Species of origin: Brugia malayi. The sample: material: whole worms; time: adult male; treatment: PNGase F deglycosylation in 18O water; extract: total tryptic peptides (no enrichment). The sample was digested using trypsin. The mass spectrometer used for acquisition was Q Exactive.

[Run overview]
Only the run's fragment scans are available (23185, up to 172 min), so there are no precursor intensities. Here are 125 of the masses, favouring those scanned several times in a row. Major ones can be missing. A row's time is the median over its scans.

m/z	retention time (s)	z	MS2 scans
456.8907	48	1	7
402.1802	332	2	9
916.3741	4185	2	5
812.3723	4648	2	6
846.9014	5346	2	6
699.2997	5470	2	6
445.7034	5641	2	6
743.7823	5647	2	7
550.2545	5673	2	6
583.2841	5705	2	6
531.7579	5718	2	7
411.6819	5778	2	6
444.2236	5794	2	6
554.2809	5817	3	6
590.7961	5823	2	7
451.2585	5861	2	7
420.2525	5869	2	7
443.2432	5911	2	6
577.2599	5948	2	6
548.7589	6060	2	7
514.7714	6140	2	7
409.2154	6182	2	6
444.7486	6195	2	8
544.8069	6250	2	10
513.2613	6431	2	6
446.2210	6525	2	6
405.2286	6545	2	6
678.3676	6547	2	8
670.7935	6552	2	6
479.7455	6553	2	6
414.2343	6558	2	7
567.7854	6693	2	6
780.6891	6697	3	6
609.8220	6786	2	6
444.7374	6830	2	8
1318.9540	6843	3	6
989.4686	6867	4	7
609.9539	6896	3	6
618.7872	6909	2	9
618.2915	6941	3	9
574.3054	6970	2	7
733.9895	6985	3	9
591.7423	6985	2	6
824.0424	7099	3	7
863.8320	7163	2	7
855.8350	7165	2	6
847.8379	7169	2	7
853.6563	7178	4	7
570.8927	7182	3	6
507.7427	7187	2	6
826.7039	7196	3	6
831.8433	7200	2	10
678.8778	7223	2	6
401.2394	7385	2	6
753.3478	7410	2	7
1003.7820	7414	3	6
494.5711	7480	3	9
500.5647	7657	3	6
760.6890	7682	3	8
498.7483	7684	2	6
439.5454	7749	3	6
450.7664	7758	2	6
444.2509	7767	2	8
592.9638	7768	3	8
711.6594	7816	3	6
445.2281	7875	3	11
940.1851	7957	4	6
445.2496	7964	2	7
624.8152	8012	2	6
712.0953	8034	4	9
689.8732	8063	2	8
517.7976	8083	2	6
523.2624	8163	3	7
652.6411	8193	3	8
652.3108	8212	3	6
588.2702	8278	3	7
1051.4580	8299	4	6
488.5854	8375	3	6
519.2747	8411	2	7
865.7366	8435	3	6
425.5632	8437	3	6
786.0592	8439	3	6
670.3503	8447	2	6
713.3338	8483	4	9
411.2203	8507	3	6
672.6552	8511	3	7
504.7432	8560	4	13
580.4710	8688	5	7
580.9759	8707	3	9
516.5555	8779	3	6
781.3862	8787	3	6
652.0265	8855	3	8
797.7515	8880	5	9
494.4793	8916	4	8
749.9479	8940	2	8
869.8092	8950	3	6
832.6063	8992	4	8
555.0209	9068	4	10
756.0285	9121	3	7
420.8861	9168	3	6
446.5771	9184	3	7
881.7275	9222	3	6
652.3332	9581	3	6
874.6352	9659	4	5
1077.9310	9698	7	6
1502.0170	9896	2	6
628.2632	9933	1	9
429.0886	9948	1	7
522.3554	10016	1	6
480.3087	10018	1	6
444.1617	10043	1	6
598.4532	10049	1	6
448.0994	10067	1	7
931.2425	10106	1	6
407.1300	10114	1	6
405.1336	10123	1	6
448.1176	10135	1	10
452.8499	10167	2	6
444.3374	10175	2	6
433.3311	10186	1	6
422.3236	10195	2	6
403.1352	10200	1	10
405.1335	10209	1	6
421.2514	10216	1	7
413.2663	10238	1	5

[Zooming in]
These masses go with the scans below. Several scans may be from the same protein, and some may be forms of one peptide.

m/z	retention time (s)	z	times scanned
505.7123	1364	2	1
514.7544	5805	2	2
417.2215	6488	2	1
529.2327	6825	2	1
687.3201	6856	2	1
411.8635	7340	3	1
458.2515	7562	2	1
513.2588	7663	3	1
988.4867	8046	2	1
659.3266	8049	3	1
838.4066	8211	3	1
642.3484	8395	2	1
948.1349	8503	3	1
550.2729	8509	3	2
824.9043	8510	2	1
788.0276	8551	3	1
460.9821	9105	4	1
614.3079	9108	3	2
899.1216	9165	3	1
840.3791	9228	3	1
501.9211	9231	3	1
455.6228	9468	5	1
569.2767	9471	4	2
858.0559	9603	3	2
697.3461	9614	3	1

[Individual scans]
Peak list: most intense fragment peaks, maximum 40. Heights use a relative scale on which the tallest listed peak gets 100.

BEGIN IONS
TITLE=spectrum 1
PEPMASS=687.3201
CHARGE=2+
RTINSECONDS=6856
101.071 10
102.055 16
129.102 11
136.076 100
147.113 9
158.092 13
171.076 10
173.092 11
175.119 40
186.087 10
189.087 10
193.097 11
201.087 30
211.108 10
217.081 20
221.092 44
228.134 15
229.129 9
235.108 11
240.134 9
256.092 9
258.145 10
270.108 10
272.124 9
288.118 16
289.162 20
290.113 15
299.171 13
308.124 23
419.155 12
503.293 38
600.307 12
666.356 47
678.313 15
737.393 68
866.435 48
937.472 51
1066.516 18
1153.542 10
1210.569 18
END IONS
Interpreted peaks: 175.119 -> y1 | 503.293 -> y5 | 666.356 -> y6 | 737.393 -> y7 | 866.435 -> y8 | 937.472 -> y9 | 1066.516 -> y10 | 1153.542 -> y11 | 1210.569 -> y12 | 221.092 -> b2 | 308.124 -> b3 | 158.092 -> y1-NH3 | 229.129 -> y2-NH3 | 290.113 -> b3-H2O | 419.155 -> b4-H2O | 193.097 -> a2 | 678.313 -> p-H2O²⁺ | 173.092 -> EA-CO internal | 189.087 -> SE-CO internal | 201.087 -> EA internal | 217.081 -> SE internal | 235.108 -> AY internal | 240.134 -> GSL-H2O internal | 258.145 -> GSL internal | 270.108 -> SEA-H2O internal | 272.124 -> AEA internal | 288.118 -> SEA internal | 102.055 -> Imm-E | 136.076 -> Imm-Y
Putative IDs: {"YGSEAEAYGSLAR": 0.99}
Protein: Fibronectin type III domain containing protein (Bm4801, A0A7I4KJM1)

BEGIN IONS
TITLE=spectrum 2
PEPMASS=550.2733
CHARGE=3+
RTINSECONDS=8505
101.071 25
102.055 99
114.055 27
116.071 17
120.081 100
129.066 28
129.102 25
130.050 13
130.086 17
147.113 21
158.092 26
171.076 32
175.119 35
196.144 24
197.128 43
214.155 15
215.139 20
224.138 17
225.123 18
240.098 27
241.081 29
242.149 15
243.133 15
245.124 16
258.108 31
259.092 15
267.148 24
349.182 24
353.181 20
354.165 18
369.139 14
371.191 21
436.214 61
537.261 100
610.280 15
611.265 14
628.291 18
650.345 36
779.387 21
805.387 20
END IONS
Interpreted peaks: 175.119 -> y1 | 349.182 -> y3 | 436.214 -> y4 | 537.261 -> y5 | 650.345 -> y6 | 779.387 -> y7 | 242.149 -> b2 | 371.191 -> b3 | 628.291 -> b5 | 158.092 -> y1-NH3 | 245.124 -> y2-NH3 | 224.138 -> b2-H2O | 225.123 -> b2-NH3 | 353.181 -> b3-H2O | 354.165 -> b3-NH3 | 610.280 -> b5-H2O | 611.265 -> b5-NH3 | 101.071 -> a1 | 214.155 -> a2 | 197.128 -> LT-H2O internal | 215.139 -> LT internal | 240.098 -> EQ-H2O internal | 241.081 -> EE-H2O internal | 243.133 -> LE internal | 258.108 -> EQ internal | 259.092 -> EE internal | 102.055 -> Imm-E
Putative IDs: {"QLEQELEELTSSSR": 0.99}
Protein: Fibronectin type III domain containing protein (Bm4801, A0A7I4KJM1)

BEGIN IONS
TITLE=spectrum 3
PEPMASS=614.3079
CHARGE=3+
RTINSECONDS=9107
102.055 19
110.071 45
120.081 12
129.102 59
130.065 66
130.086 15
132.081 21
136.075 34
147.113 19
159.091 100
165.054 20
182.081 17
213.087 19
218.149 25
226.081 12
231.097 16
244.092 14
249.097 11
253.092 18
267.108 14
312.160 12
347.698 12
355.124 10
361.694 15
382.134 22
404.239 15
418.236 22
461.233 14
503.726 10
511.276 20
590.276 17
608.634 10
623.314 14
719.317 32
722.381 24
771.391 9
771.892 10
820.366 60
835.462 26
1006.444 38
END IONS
Interpreted peaks: 147.113 -> y1 | 218.149 -> y2 | 461.233 -> y4 | 590.276 -> y5 | 719.317 -> y6 | 820.366 -> y7 | 1006.444 -> y8 | 503.726 -> y8²⁺ | 623.314 -> b5 | 312.160 -> b5²⁺ | 722.381 -> b6 | 361.694 -> b6²⁺ | 835.462 -> b7 | 418.236 -> b7²⁺ | 511.276 -> b8²⁺ | 129.102 -> y1-H2O | 130.086 -> y1-NH3 | 608.634 -> p-NH3³⁺ | 213.087 -> TE-H2O internal | 226.081 -> EN-H2O internal | 231.097 -> TE internal | 244.092 -> EN internal | 249.097 -> EH-H2O internal | 253.092 -> HD internal | 267.108 -> EH internal | 382.134 -> EHD internal | 102.055 -> Imm-E | 110.071 -> Imm-H | 159.091 -> Imm-W
Putative IDs: {"LKEHDVIWTEENEAK": 0.99}
Protein: Fibronectin type III domain containing protein (Bm4801, A0A7I4KJM1)

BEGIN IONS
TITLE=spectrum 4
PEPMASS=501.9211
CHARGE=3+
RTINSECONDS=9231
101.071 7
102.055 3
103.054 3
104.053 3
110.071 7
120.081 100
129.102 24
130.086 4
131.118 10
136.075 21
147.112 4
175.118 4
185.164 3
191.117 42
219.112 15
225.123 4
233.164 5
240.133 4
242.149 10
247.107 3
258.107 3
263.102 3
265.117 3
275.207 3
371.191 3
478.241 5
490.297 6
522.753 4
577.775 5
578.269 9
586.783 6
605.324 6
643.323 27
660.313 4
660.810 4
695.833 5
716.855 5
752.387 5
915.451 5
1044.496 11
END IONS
Interpreted peaks: 147.112 -> y1 | 275.207 -> y2 | 490.297 -> y4 | 605.324 -> y5 | 752.387 -> y6 | 915.451 -> y7 | 1044.496 -> y8 | 522.753 -> y8²⁺ | 586.783 -> y9²⁺ | 643.323 -> y10²⁺ | 716.855 -> y11²⁺ | 478.241 -> y11³⁺ | 219.112 -> b2 | 129.102 -> y1-H2O | 130.086 -> y1-NH3 | 577.775 -> y9-H2O²⁺ | 578.269 -> y9-NH3²⁺ | 191.117 -> a2 | 242.149 -> LQ internal | 258.107 -> QE internal | 263.102 -> FD internal | 371.191 -> LQE internal | 101.071 -> Imm-Q | 102.055 -> Imm-E | 120.081 -> Imm-F | 136.075 -> Imm-Y
Putative IDs: {"AFLQEYFDSQKK": 0.99}
Protein: 40S ribosomal protein S12 (bma-rps-12, A0A0J9XLT0)

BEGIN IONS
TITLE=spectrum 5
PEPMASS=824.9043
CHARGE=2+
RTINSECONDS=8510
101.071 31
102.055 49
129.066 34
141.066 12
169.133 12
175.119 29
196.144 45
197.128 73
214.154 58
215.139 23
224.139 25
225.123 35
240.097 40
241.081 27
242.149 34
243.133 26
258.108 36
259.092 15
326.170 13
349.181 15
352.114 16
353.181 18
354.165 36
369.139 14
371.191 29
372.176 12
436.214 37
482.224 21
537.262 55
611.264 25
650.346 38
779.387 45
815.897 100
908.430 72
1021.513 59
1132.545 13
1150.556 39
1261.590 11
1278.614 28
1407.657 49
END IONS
The same neutral mass as scan 2, in a different charge state and at about the same time. Shared peaks include scan 2's b2, b3, y1, y3, y4, y5, y6 and y7.
Interpreted peaks: 175.119 -> y1 | 349.181 -> y3 | 436.214 -> y4 | 537.262 -> y5 | 650.346 -> y6 | 779.387 -> y7 | 908.430 -> y8 | 1021.513 -> y9 | 1150.556 -> y10 | 1278.614 -> y11 | 1407.657 -> y12 | 242.149 -> b2 | 371.191 -> b3 | 1132.545 -> y10-H2O | 1261.590 -> y11-NH3 | 224.139 -> b2-H2O | 225.123 -> b2-NH3 | 353.181 -> b3-H2O | 354.165 -> b3-NH3 | 482.224 -> b4-NH3 | 611.264 -> b5-NH3 | 101.071 -> a1 | 214.154 -> a2 | 815.897 -> p-H2O²⁺ | 197.128 -> LT-H2O internal | 215.139 -> LT internal | 240.097 -> EQ-H2O internal | 241.081 -> EE-H2O internal | 243.133 -> LE internal | 258.108 -> EQ internal | 259.092 -> EE internal | 372.176 -> ELE internal | 102.055 -> Imm-E
Putative IDs: {"QLEQELEELTSSSR": 0.99}
Protein: Fibronectin type III domain containing protein (Bm4801, A0A7I4KJM1)

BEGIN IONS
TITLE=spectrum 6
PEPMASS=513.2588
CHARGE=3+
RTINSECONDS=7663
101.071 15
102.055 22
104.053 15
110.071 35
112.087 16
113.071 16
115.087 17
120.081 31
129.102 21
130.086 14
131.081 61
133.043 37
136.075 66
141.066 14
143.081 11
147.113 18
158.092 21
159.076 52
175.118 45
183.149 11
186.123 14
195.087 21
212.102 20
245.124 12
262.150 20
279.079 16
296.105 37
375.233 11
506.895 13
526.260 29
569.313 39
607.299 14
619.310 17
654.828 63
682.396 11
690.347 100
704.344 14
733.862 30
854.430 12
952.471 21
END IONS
Interpreted peaks: 175.118 -> y1 | 262.150 -> y2 | 526.260 -> y4 | 952.471 -> y8 | 619.310 -> y10²⁺ | 654.828 -> y11²⁺ | 690.347 -> y12²⁺ | 733.862 -> y13²⁺ | 159.076 -> b2 | 158.092 -> y1-NH3 | 245.124 -> y2-NH3 | 141.066 -> b2-H2O | 212.102 -> b3-H2O | 131.081 -> a2 | 115.087 -> AA-CO internal | 143.081 -> AA internal | 102.055 -> Imm-E | 112.087 -> Imm-R-NH3 | 136.075 -> Imm-Y
Putative IDs: {"ASAAERPLTDTYSR": 0.99}
Protein: Fibronectin type III domain containing protein (Bm4801, A0A7I4KJM1)

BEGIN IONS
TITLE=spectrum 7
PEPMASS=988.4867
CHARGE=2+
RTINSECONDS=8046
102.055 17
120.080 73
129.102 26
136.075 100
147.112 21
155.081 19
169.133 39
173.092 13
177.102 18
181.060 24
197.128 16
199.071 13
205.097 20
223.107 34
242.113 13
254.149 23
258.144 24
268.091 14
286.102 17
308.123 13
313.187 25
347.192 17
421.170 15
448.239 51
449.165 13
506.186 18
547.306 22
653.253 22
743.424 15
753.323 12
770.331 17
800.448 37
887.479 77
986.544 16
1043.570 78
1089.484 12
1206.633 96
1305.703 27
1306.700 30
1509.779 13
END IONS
Interpreted peaks: 147.112 -> y1 | 347.192 -> y3 | 448.239 -> y4 | 547.306 -> y5 | 743.424 -> y7 | 800.448 -> y8 | 887.479 -> y9 | 986.544 -> y10 | 1043.570 -> y11 | 1206.633 -> y12 | 1305.703 -> y13 | 1509.779 -> y15 | 770.331 -> b7 | 1089.484 -> b10 | 129.102 -> y1-H2O | 258.144 -> y2-H2O | 199.071 -> b2-H2O | 286.102 -> b3-H2O | 449.165 -> b4-H2O | 506.186 -> b5-H2O | 653.253 -> b6-H2O | 102.055 -> a1 | 155.081 -> GP internal | 169.133 -> PV-CO internal | 173.092 -> TA internal | 177.102 -> GF-CO internal | 197.128 -> PV internal | 205.097 -> GF internal | 242.113 -> SGP internal | 254.149 -> GPV internal | 308.123 -> SYG internal | 120.080 -> Imm-F | 136.075 -> Imm-Y | 1306.700 -> y13 M+1
Putative IDs: {"ESSYGFVYGVSGPVVTAEK": 0.99}
Protein: H(+)-transporting two-sector ATPase (bma-vha-13, A0A0J9XZN0)

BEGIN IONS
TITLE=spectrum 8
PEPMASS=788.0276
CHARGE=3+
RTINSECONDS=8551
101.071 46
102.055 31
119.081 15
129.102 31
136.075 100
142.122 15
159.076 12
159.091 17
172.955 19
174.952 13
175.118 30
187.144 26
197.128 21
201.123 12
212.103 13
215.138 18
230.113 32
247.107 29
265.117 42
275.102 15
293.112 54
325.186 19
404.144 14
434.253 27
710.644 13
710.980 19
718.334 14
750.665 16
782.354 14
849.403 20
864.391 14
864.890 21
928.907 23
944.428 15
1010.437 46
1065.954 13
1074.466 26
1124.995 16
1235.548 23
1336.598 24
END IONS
Interpreted peaks: 175.118 -> y1 | 434.253 -> y3 | 849.403 -> y6 | 1235.548 -> y10 | 1336.598 -> y11 | 718.334 -> y12²⁺ | 864.391 -> y14²⁺ | 928.907 -> y15²⁺ | 1010.437 -> y16²⁺ | 1074.466 -> y17²⁺ | 1124.995 -> y18²⁺ | 215.138 -> b2 | 1065.954 -> y17-NH3²⁺ | 197.128 -> b2-H2O | 325.186 -> b3-H2O | 187.144 -> a2 | 782.354 -> p-NH3³⁺ | 159.076 -> TG internal | 201.123 -> VT internal | 212.103 -> TQ-H2O internal | 230.113 -> TQ internal | 265.117 -> YE-CO internal | 275.102 -> YE-H2O internal | 293.112 -> YE internal | 101.071 -> Imm-Q | 102.055 -> Imm-E | 136.075 -> Imm-Y | 159.091 -> Imm-W | 864.890 -> y14²⁺ M+1
Putative IDs: {"ITQYEYEVTGAEEWNDMKR": 0.99}
Protein: Fibronectin type III domain containing protein (Bm4801, A0A7I4KJM1)

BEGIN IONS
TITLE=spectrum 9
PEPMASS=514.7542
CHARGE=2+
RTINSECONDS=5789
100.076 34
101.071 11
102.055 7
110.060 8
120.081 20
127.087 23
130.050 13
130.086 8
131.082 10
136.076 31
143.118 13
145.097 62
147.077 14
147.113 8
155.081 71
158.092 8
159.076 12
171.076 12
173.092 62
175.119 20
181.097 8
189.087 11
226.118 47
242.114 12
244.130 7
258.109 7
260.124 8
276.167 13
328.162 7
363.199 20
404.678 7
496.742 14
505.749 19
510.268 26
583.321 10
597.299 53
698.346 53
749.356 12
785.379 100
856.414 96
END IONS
Interpreted peaks: 175.119 -> y1 | 276.167 -> y2 | 363.199 -> y3 | 510.268 -> y4 | 597.299 -> y5 | 698.346 -> y6 | 785.379 -> y7 | 856.414 -> y8 | 173.092 -> b2 | 244.130 -> b3 | 158.092 -> y1-NH3 | 155.081 -> b2-H2O | 226.118 -> b3-H2O | 145.097 -> a2 | 505.749 -> p-H2O²⁺ | 131.082 -> AS-CO internal | 159.076 -> AS internal | 171.076 -> ST-H2O internal | 189.087 -> ST internal | 242.114 -> TAS-H2O internal | 260.124 -> TAS internal | 120.081 -> Imm-F
Putative IDs: {"ATASTSFSTR": 0.99}
Protein: Fibronectin type III domain containing protein (Bm4801, A0A7I4KJM1)

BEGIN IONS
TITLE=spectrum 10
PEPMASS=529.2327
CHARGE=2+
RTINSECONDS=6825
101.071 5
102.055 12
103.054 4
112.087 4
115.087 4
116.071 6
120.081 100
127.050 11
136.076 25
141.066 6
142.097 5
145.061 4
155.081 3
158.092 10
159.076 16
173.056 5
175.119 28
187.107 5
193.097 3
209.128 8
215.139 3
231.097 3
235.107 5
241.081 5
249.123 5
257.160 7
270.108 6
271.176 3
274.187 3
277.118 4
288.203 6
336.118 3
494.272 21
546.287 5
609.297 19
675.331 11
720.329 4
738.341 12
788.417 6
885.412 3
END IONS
Interpreted peaks: 175.119 -> y1 | 274.187 -> y2 | 494.272 -> y4 | 609.297 -> y5 | 738.341 -> y6 | 885.412 -> y7 | 173.056 -> b2 | 158.092 -> y1-NH3 | 257.160 -> y2-NH3 | 720.329 -> y6-H2O | 145.061 -> a2 | 249.123 -> FE-CO internal | 277.118 -> FE internal | 336.118 -> DGY internal | 102.055 -> Imm-E | 112.087 -> Imm-R-NH3 | 120.081 -> Imm-F | 136.076 -> Imm-Y
Putative IDs: {"GDFEDGYVR": 0.99}
Protein: Fibronectin type III domain containing protein (Bm4801, A0A7I4KJM1)

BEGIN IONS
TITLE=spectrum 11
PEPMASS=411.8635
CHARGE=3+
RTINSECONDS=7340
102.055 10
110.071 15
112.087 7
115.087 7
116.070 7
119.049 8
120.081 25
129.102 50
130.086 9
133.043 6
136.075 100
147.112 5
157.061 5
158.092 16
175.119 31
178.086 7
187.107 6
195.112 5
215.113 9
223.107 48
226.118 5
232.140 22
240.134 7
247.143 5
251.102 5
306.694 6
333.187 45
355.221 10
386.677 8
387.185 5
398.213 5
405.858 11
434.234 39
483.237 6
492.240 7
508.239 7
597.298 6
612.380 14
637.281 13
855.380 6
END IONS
Interpreted peaks: 175.119 -> y1 | 232.140 -> y2 | 333.187 -> y3 | 434.234 -> y4 | 597.298 -> y5 | 855.380 -> y7 | 492.240 -> y8²⁺ | 251.102 -> b2 | 508.239 -> b4 | 637.281 -> b5 | 158.092 -> y1-NH3 | 215.113 -> y2-NH3 | 483.237 -> y8-H2O²⁺ | 223.107 -> a2 | 405.858 -> p-H2O³⁺ | 387.185 -> KEE internal | 102.055 -> Imm-E | 112.087 -> Imm-R-NH3 | 136.075 -> Imm-Y
Putative IDs: {"SYKEEYTTGR": 0.99}
Protein: Fibronectin type III domain containing protein (Bm4801, A0A7I4KJM1)

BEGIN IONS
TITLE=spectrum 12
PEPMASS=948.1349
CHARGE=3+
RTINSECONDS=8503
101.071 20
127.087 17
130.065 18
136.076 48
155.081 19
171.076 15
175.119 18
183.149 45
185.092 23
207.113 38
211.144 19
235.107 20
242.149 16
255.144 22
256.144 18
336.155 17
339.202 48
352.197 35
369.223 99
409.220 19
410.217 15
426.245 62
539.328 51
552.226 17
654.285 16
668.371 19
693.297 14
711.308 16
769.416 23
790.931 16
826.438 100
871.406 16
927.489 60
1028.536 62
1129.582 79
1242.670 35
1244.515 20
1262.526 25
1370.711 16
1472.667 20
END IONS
Interpreted peaks: 175.119 -> y1 | 369.223 -> y3 | 426.245 -> y4 | 539.328 -> y5 | 668.371 -> y6 | 769.416 -> y7 | 826.438 -> y8 | 927.489 -> y9 | 1028.536 -> y10 | 1129.582 -> y11 | 1242.670 -> y12 | 1370.711 -> y13 | 790.931 -> y15²⁺ | 235.107 -> b2 | 336.155 -> b3 | 552.226 -> b5 | 1262.526 -> b12 | 1472.667 -> b14 | 255.144 -> y2-NH3 | 352.197 -> y3-NH3 | 409.220 -> y4-NH3 | 1244.515 -> b12-H2O | 207.113 -> a2 | 127.087 -> GP-CO internal | 155.081 -> GP internal | 183.149 -> PI-CO internal | 211.144 -> PI internal | 242.149 -> IQ internal | 339.202 -> PIQ internal | 654.285 -> PGPWSE internal | 101.071 -> Imm-Q | 136.076 -> Imm-Y
Putative IDs: {"AYTSEGPGPWSEPIQITTTGTELGPPR": 0.99}
Protein: Fibronectin type III domain containing protein (Bm4801, A0A7I4KJM1)

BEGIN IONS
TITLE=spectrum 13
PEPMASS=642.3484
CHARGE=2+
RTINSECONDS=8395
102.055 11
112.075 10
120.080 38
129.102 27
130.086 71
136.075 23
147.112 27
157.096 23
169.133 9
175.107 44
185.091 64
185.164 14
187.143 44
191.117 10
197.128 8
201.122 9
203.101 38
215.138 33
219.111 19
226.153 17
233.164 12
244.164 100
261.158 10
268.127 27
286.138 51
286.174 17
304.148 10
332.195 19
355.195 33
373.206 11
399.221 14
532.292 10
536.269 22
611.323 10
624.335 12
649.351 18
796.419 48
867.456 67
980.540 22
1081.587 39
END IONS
Interpreted peaks: 147.112 -> y1 | 244.164 -> y2 | 373.206 -> y3 | 536.269 -> y4 | 649.351 -> y5 | 796.419 -> y6 | 867.456 -> y7 | 980.540 -> y8 | 1081.587 -> y9 | 203.101 -> b2 | 304.148 -> b3 | 129.102 -> y1-H2O | 130.086 -> y1-NH3 | 226.153 -> y2-H2O | 355.195 -> y3-H2O | 532.292 -> y9-H2O²⁺ | 185.091 -> b2-H2O | 286.138 -> b3-H2O | 399.221 -> b4-H2O | 175.107 -> a2 | 187.143 -> TL-CO internal | 191.117 -> AF-CO internal | 197.128 -> TL-H2O internal | 215.138 -> TL internal | 219.111 -> AF internal | 233.164 -> FI-CO internal | 261.158 -> FI internal | 286.174 -> TLA internal | 332.195 -> LAF internal | 102.055 -> Imm-E | 120.080 -> Imm-F | 136.075 -> Imm-Y
Putative IDs: {"TTTLAFIYEPK": 0.99}
Protein: proteasome endopeptidase complex (bma-pbs-5, A0A0H5S712)

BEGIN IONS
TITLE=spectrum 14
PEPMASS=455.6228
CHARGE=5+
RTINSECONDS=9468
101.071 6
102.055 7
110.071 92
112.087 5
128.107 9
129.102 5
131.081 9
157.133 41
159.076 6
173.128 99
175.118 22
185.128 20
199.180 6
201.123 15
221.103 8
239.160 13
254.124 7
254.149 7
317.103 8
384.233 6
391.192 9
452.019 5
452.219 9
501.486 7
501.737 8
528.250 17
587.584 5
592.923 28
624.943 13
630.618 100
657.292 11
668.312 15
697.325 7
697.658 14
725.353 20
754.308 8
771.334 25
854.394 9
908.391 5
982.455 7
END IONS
Interpreted peaks: 175.118 -> y1 | 391.192 -> y3 | 528.250 -> y4 | 657.292 -> y5 | 771.334 -> y6 | 908.391 -> y7 | 592.923 -> y14³⁺ | 630.618 -> y15³⁺ | 668.312 -> y16³⁺ | 697.325 -> y17³⁺ | 185.128 -> b2 | 754.308 -> y6-NH3 | 254.149 -> b3-H2O | 157.133 -> a2 | 452.019 -> p-H2O⁵⁺ | 452.219 -> p-NH3⁵⁺ | 131.081 -> AS-CO internal | 159.076 -> AS internal | 173.128 -> SI-CO internal | 201.123 -> SI internal | 384.233 -> LNR internal | 101.071 -> Imm-Q | 102.055 -> Imm-E | 110.071 -> Imm-H | 112.087 -> Imm-R-NH3 | 697.658 -> y17³⁺ M+1
Putative IDs: {"LASILNRPEDEQHNEHSER": 0.99}
Protein: aralkylamine N-acetyltransferase (Bm5112, A0A5S6PP86)

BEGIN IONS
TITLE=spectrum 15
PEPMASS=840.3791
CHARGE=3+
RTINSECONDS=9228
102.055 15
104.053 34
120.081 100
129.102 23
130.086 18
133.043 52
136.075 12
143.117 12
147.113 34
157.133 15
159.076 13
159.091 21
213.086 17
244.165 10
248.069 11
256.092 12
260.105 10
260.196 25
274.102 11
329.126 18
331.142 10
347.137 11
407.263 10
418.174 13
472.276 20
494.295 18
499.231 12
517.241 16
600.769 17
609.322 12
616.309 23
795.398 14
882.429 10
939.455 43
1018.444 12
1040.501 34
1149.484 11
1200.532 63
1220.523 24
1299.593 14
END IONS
Interpreted peaks: 147.113 -> y1 | 260.196 -> y2 | 407.263 -> y3 | 494.295 -> y4 | 609.322 -> y5 | 795.398 -> y6 | 882.429 -> y7 | 939.455 -> y8 | 1040.501 -> y9 | 1200.532 -> y10 | 600.769 -> y10²⁺ | 1299.593 -> y11 | 347.137 -> b3 | 517.241 -> b5 | 616.309 -> b6 | 1018.444 -> b10 | 1149.484 -> b11 | 1220.523 -> b12 | 129.102 -> y1-H2O | 130.086 -> y1-NH3 | 329.126 -> b3-H2O | 499.231 -> b5-H2O | 159.076 -> TG internal | 248.069 -> SC[Carbamidomethyl] internal | 260.105 -> VC[Carbamidomethyl] internal | 331.142 -> C[Carbamidomethyl]LG internal | 418.174 -> SC[Carbamidomethyl]LG internal | 102.055 -> Imm-E | 104.053 -> Imm-M | 120.081 -> Imm-F | 133.043 -> Imm-C(cam) | 159.091 -> Imm-W
Putative IDs: {"VSC[Carbamidomethyl]LGVTEDGMAVC[Carbamidomethyl]TGSWDSFLK": 0.99}
Protein: Guanine nucleotide-binding protein subunit beta-1 (bma-gpb-1, A0A0K0J9V3)

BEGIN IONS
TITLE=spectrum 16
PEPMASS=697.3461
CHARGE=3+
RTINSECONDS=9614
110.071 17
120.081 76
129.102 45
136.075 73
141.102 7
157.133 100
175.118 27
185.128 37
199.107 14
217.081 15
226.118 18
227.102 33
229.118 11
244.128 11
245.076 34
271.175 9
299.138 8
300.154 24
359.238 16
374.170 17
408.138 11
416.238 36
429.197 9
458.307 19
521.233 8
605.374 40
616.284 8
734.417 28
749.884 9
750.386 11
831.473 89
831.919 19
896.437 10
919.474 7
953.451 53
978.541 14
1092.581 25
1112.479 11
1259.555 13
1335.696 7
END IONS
Interpreted peaks: 175.118 -> y1 | 359.238 -> y3 | 458.307 -> y4 | 605.374 -> y5 | 734.417 -> y6 | 831.473 -> y7 | 416.238 -> y7²⁺ | 978.541 -> y8 | 1092.581 -> y9 | 1335.696 -> y11 | 749.884 -> y12²⁺ | 953.451 -> y15²⁺ | 185.128 -> b2 | 300.154 -> b3 | 429.197 -> b4 | 1112.479 -> b9 | 1259.555 -> b10 | 271.175 -> y2-NH3 | 157.133 -> a2 | 199.107 -> PE-CO internal | 217.081 -> DE-CO internal | 227.102 -> PE internal | 229.118 -> LD internal | 244.128 -> DK internal | 245.076 -> DE internal | 374.170 -> FPE internal | 408.138 -> DEY internal | 521.233 -> YDKN internal | 120.081 -> Imm-F | 136.075 -> Imm-Y | 750.386 -> y12²⁺ M+1
Putative IDs: {"ALDEYYDKNFPEFVALR": 0.99}
Protein: H(+)-transporting two-sector ATPase (bma-vha-13, A0A0J9XZN0)

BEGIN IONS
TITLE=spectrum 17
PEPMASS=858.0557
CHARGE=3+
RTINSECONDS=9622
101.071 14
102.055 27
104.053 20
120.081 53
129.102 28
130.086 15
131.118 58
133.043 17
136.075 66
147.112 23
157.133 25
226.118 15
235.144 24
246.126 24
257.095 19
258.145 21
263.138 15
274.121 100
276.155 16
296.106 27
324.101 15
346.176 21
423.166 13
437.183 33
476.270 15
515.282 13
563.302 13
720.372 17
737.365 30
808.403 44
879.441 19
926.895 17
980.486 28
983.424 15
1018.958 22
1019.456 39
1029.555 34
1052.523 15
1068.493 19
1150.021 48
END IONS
Interpreted peaks: no assignments
Putative IDs: no peptide assigned

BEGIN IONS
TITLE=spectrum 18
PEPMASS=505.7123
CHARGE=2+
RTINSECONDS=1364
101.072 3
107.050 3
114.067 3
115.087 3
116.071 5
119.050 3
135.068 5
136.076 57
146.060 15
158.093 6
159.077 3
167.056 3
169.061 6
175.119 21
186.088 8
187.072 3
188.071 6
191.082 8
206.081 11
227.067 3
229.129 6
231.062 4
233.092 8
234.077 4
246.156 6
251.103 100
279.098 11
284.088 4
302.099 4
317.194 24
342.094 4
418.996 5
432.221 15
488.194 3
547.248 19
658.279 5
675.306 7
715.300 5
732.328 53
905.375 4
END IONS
Interpreted peaks: 175.119 -> y1 | 246.156 -> y2 | 317.194 -> y3 | 432.221 -> y4 | 547.248 -> y5 | 675.306 -> y6 | 732.328 -> y7 | 279.098 -> b2 | 158.093 -> y1-NH3 | 229.129 -> y2-NH3 | 658.279 -> y6-NH3 | 715.300 -> y7-NH3 | 251.103 -> a2 | 159.077 -> DA-CO internal | 186.088 -> GQ internal | 187.072 -> DA internal | 231.062 -> DD internal | 302.099 -> DDA internal | 101.072 -> Imm-Q | 136.076 -> Imm-Y
Putative IDs: {"DYGQDDAAR": 0.99}
Protein: 40S ribosomal protein S12 (bma-rps-12, A0A0J9XLT0)

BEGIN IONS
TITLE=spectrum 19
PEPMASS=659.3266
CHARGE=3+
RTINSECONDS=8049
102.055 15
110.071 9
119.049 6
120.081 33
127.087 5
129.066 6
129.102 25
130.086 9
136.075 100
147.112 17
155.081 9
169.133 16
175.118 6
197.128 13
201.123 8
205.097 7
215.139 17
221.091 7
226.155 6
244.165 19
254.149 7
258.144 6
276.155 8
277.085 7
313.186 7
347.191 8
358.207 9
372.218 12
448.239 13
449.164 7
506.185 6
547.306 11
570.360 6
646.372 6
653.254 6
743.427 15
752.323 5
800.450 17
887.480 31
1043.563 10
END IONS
The same neutral mass as scan 7, at another charge and at about the same time. The peaks in common include scan 7's y1, y3, y4, y5, y7, y8, y9 and y11.
Interpreted peaks: 147.112 -> y1 | 276.155 -> y2 | 347.191 -> y3 | 448.239 -> y4 | 547.306 -> y5 | 646.372 -> y6 | 743.427 -> y7 | 372.218 -> y7²⁺ | 800.450 -> y8 | 887.480 -> y9 | 1043.563 -> y11 | 129.102 -> y1-H2O | 130.086 -> y1-NH3 | 258.144 -> y2-H2O | 449.164 -> b4-H2O | 506.185 -> b5-H2O | 653.254 -> b6-H2O | 752.323 -> b7-H2O | 102.055 -> a1 | 127.087 -> GP-CO internal | 155.081 -> GP internal | 169.133 -> PV-CO internal | 197.128 -> PV internal | 201.123 -> VT internal | 205.097 -> GF internal | 221.091 -> YG internal | 254.149 -> GPV internal | 120.081 -> Imm-F | 136.075 -> Imm-Y
Putative IDs: {"ESSYGFVYGVSGPVVTAEK": 0.99}
Protein: H(+)-transporting two-sector ATPase (bma-vha-13, A0A0J9XZN0)

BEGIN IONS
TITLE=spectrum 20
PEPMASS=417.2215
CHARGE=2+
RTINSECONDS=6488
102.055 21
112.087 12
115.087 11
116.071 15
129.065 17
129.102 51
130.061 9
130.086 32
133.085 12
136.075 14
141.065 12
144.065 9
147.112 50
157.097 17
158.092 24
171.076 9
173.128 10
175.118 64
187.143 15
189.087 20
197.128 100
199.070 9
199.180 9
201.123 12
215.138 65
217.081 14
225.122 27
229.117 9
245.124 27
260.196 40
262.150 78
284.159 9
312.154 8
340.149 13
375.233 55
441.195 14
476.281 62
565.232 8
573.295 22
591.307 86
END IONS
Interpreted peaks: 175.118 -> y1 | 262.150 -> y2 | 375.233 -> y3 | 476.281 -> y4 | 591.307 -> y5 | 158.092 -> y1-NH3 | 245.124 -> y2-NH3 | 573.295 -> y5-H2O | 225.122 -> b2-H2O | 340.149 -> b3-H2O | 441.195 -> b4-H2O | 102.055 -> a1 | 215.138 -> a2 | 173.128 -> LS-CO internal | 189.087 -> DT-CO internal | 199.070 -> DT-H2O internal | 201.123 -> LS internal | 217.081 -> DT internal | 229.117 -> LD internal | 112.087 -> Imm-R-NH3
Putative IDs: {"ELDTLSR": 0.99}
Protein: Fibronectin type III domain containing protein (Bm4801, A0A7I4KJM1)

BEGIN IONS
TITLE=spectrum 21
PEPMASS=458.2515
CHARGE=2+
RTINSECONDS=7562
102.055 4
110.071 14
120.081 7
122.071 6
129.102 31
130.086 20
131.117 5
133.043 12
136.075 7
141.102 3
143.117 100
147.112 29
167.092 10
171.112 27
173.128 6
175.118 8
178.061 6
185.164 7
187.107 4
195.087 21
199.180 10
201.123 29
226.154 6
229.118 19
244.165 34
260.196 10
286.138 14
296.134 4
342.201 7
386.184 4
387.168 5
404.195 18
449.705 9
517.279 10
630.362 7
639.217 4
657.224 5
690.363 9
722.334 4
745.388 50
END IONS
Interpreted peaks: 147.112 -> y1 | 244.165 -> y2 | 404.195 -> y3 | 517.279 -> y4 | 630.362 -> y5 | 745.388 -> y6 | 171.112 -> b2 | 286.138 -> b3 | 129.102 -> y1-H2O | 130.086 -> y1-NH3 | 226.154 -> y2-H2O | 386.184 -> y3-H2O | 387.168 -> y3-NH3 | 143.117 -> a2 | 201.123 -> DL-CO internal | 229.118 -> DL internal | 342.201 -> DLL internal | 133.043 -> Imm-C(cam)
Putative IDs: {"AVDLLC[Carbamidomethyl]PK": 0.99}
Protein: Fibronectin type III domain containing protein (Bm4801, A0A7I4KJM1)

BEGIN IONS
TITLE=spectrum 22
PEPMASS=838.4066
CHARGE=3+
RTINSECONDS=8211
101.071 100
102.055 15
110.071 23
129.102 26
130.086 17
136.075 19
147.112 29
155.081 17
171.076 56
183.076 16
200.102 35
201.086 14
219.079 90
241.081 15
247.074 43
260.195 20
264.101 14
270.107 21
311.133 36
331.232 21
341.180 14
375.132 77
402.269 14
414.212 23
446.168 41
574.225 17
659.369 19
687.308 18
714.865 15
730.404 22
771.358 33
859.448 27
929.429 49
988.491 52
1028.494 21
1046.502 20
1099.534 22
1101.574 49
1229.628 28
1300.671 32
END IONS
Interpreted peaks: 771.358 -> y7 | 929.429 -> y9 | 1028.494 -> y10 | 1099.534 -> y11 | 414.212 -> b3 | 1046.502 -> b8 | 101.071 -> Imm-Q | 110.071 -> Imm-H | 136.075 -> Imm-Y
Putative IDs: {"IYHVYNQQPDGVAVSAYSSTTGR": 0.90}
Protein: Fibronectin type III domain containing protein (Bm4801, A0A7I4KJM1)
Probably mixed in: DMQAQLEEAEQAALK, charge 2, m/z 837.90; its peaks: 147.112 -> y1 | 247.074 -> b2 | 260.195 -> y2 | 331.232 -> y3 | 375.132 -> b3 | 402.269 -> y4 | 446.168 -> b4 | 574.225 -> b5 | 659.369 -> y6 | 687.308 -> b6 | 730.404 -> y7 | 859.448 -> y8 | 988.491 -> y9 | 1101.574 -> y10 | 1229.628 -> y11 | 1300.671 -> y12

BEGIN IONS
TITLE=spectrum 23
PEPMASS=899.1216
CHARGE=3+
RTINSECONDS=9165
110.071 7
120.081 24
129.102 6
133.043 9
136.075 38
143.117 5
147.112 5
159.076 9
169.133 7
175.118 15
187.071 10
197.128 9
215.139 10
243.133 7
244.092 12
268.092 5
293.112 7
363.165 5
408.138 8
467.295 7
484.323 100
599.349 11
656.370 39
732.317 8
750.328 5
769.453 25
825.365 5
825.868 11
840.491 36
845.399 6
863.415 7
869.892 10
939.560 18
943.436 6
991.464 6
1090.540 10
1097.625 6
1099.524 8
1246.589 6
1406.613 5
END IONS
Interpreted peaks: 175.118 -> y1 | 484.323 -> y4 | 599.349 -> y5 | 656.370 -> y6 | 769.453 -> y7 | 840.491 -> y8 | 939.560 -> y9 | 1097.625 -> y11 | 243.133 -> b2 | 750.328 -> b7 | 863.415 -> b8 | 991.464 -> b9 | 1090.540 -> b10 | 467.295 -> y4-NH3 | 732.317 -> b7-H2O | 845.399 -> b8-H2O | 215.139 -> a2 | 159.076 -> SA internal | 169.133 -> PV-CO internal | 187.071 -> EG internal | 197.128 -> PV internal | 293.112 -> YE internal | 408.138 -> YED internal | 136.075 -> Imm-Y
Putative IDs: {"LEGDYATIQVYEDTSAVAIGDPVLR": 0.99}
Protein: H(+)-transporting two-sector ATPase (bma-vha-13, A0A0J9XZN0)

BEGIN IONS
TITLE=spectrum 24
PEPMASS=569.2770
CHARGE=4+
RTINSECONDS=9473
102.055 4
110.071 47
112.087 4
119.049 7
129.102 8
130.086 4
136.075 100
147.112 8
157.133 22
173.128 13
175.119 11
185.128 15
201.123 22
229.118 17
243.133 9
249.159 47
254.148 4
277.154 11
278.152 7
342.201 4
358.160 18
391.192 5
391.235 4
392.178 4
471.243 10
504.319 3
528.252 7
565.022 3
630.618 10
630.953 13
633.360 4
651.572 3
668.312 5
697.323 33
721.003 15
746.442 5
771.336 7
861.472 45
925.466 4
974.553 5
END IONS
The same neutral mass as scan 14, in a different charge state and at about the same time. Shared peaks include that scan's b2, y1, y3, y4, y6, y15³⁺, y16³⁺ and y17³⁺.
Interpreted peaks: 175.119 -> y1 | 391.192 -> y3 | 528.252 -> y4 | 771.336 -> y6 | 630.618 -> y15³⁺ | 668.312 -> y16³⁺ | 697.323 -> y17³⁺ | 721.003 -> y18³⁺ | 185.128 -> b2 | 254.148 -> b3-H2O | 157.133 -> a2 | 565.022 -> p-NH3⁴⁺ | 102.055 -> Imm-E | 110.071 -> Imm-H | 112.087 -> Imm-R-NH3 | 630.953 -> y15³⁺ M+1
Putative IDs: {"LASILNRPEDEQHNEHSER": 0.90}
Protein: aralkylamine N-acetyltransferase (Bm5112, A0A5S6PP86)
Probably mixed in: YIDLELLMK, charge 2, m/z 569.31; its peaks: 147.112 -> y1 | 277.154 -> b2 | 278.152 -> y2 | 391.235 -> y3 | 392.178 -> b3 | 504.319 -> y4 | 633.360 -> y5 | 746.442 -> y6 | 861.472 -> y7 | 974.553 -> y8

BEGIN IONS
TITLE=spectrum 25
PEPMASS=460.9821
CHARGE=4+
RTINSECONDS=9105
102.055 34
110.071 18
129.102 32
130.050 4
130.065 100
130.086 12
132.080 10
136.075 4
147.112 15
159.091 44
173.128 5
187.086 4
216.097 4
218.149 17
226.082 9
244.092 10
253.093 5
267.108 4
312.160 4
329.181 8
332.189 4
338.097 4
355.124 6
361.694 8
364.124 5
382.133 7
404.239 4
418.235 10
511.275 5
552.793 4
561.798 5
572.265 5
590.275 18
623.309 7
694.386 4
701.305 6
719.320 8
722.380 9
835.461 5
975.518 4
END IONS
The same neutral mass as scan 3, at another charge and at about the same time. The peaks in common include scan 3's b6²⁺, b7, b7²⁺, b8²⁺, y1, y2, y5 and y6.
Interpreted peaks: 147.112 -> y1 | 218.149 -> y2 | 590.275 -> y5 | 719.320 -> y6 | 623.309 -> b5 | 312.160 -> b5²⁺ | 722.380 -> b6 | 361.694 -> b6²⁺ | 835.461 -> b7 | 418.235 -> b7²⁺ | 511.275 -> b8²⁺ | 561.798 -> b9²⁺ | 129.102 -> y1-H2O | 130.086 -> y1-NH3 | 329.181 -> y3-H2O | 572.265 -> y5-H2O | 701.305 -> y6-H2O | 552.793 -> b9-H2O²⁺ | 694.386 -> a6 | 216.097 -> EN-CO internal | 226.082 -> EN-H2O internal | 244.092 -> EN internal | 253.093 -> HD internal | 267.108 -> EH internal | 364.124 -> EHD-H2O internal | 382.133 -> EHD internal | 102.055 -> Imm-E | 110.071 -> Imm-H | 159.091 -> Imm-W
Putative IDs: {"LKEHDVIWTEENEAK": 0.99}
Protein: Fibronectin type III domain containing protein (Bm4801, A0A7I4KJM1)

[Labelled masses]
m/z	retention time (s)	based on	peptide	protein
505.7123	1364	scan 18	DYGQDDAAR	bma-rps-12
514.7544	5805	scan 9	ATASTSFSTR	Fibronectin type III domain containing protein (A0A7I4KJM1)
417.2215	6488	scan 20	ELDTLSR	Fibronectin type III domain containing protein (A0A7I4KJM1)
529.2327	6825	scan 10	GDFEDGYVR	Fibronectin type III domain containing protein (A0A7I4KJM1)
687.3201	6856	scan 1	YGSEAEAYGSLAR	Fibronectin type III domain containing protein (A0A7I4KJM1)
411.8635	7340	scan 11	SYKEEYTTGR	Fibronectin type III domain containing protein (A0A7I4KJM1)
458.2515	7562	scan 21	AVDLLC[Carbamidomethyl]PK	Fibronectin type III domain containing protein (A0A7I4KJM1)
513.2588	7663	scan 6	ASAAERPLTDTYSR	Fibronectin type III domain containing protein (A0A7I4KJM1)
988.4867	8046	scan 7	ESSYGFVYGVSGPVVTAEK	bma-vha-13
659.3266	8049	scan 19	ESSYGFVYGVSGPVVTAEK	bma-vha-13
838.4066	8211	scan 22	IYHVYNQQPDGVAVSAYSSTTGR	Fibronectin type III domain containing protein (A0A7I4KJM1)
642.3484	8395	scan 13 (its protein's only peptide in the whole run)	TTTLAFIYEPK	bma-pbs-5 (rests on one peptide)
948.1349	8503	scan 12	AYTSEGPGPWSEPIQITTTGTELGPPR	Fibronectin type III domain containing protein (A0A7I4KJM1)
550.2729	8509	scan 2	QLEQELEELTSSSR	Fibronectin type III domain containing protein (A0A7I4KJM1)
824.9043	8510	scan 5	QLEQELEELTSSSR	Fibronectin type III domain containing protein (A0A7I4KJM1)
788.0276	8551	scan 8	ITQYEYEVTGAEEWNDMKR	Fibronectin type III domain containing protein (A0A7I4KJM1)
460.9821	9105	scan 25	LKEHDVIWTEENEAK	Fibronectin type III domain containing protein (A0A7I4KJM1)
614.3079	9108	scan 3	LKEHDVIWTEENEAK	Fibronectin type III domain containing protein (A0A7I4KJM1)
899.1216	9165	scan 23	LEGDYATIQVYEDTSAVAIGDPVLR	bma-vha-13
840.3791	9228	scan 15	VSC[Carbamidomethyl]LGVTEDGMAVC[Carbamidomethyl]TGSWDSFLK	bma-gpb-1
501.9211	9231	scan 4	AFLQEYFDSQKK	bma-rps-12
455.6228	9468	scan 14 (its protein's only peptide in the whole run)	LASILNRPEDEQHNEHSER	aralkylamine N-acetyltransferase (A0A5S6PP86) (rests on one peptide)
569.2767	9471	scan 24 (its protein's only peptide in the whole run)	LASILNRPEDEQHNEHSER	aralkylamine N-acetyltransferase (A0A5S6PP86) (rests on one peptide)
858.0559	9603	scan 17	unknown	-
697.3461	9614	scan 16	ALDEYYDKNFPEFVALR	bma-vha-13

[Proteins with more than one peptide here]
- Scans 1, 2, 3, 5, 6, 8, 9, 10, 11, 12, 20, 21, 22 and 25: 12 peptides of Fibronectin type III domain containing protein (Bm4801, A0A7I4KJM1). These scans cover residues 3169-3187, 3213-3239, 3688-3710, 3984-3992, 4146-4182, 4198-4210, 4246-4259, 4304-4310, 4379-4388 and 4410-4419 of its 4420 residues.
- Scans 4 and 18: 2 peptides of 40S ribosomal protein S12 (bma-rps-12, A0A0J9XLT0). These scans cover residues 127-147 of its 148 residues.
- Scans 7, 16, 19 and 23: 3 peptides of H(+)-transporting two-sector ATPase (bma-vha-13, A0A0J9XZN0). These scans cover residues 13-31, 55-79 and 458-474 of its 615 residues.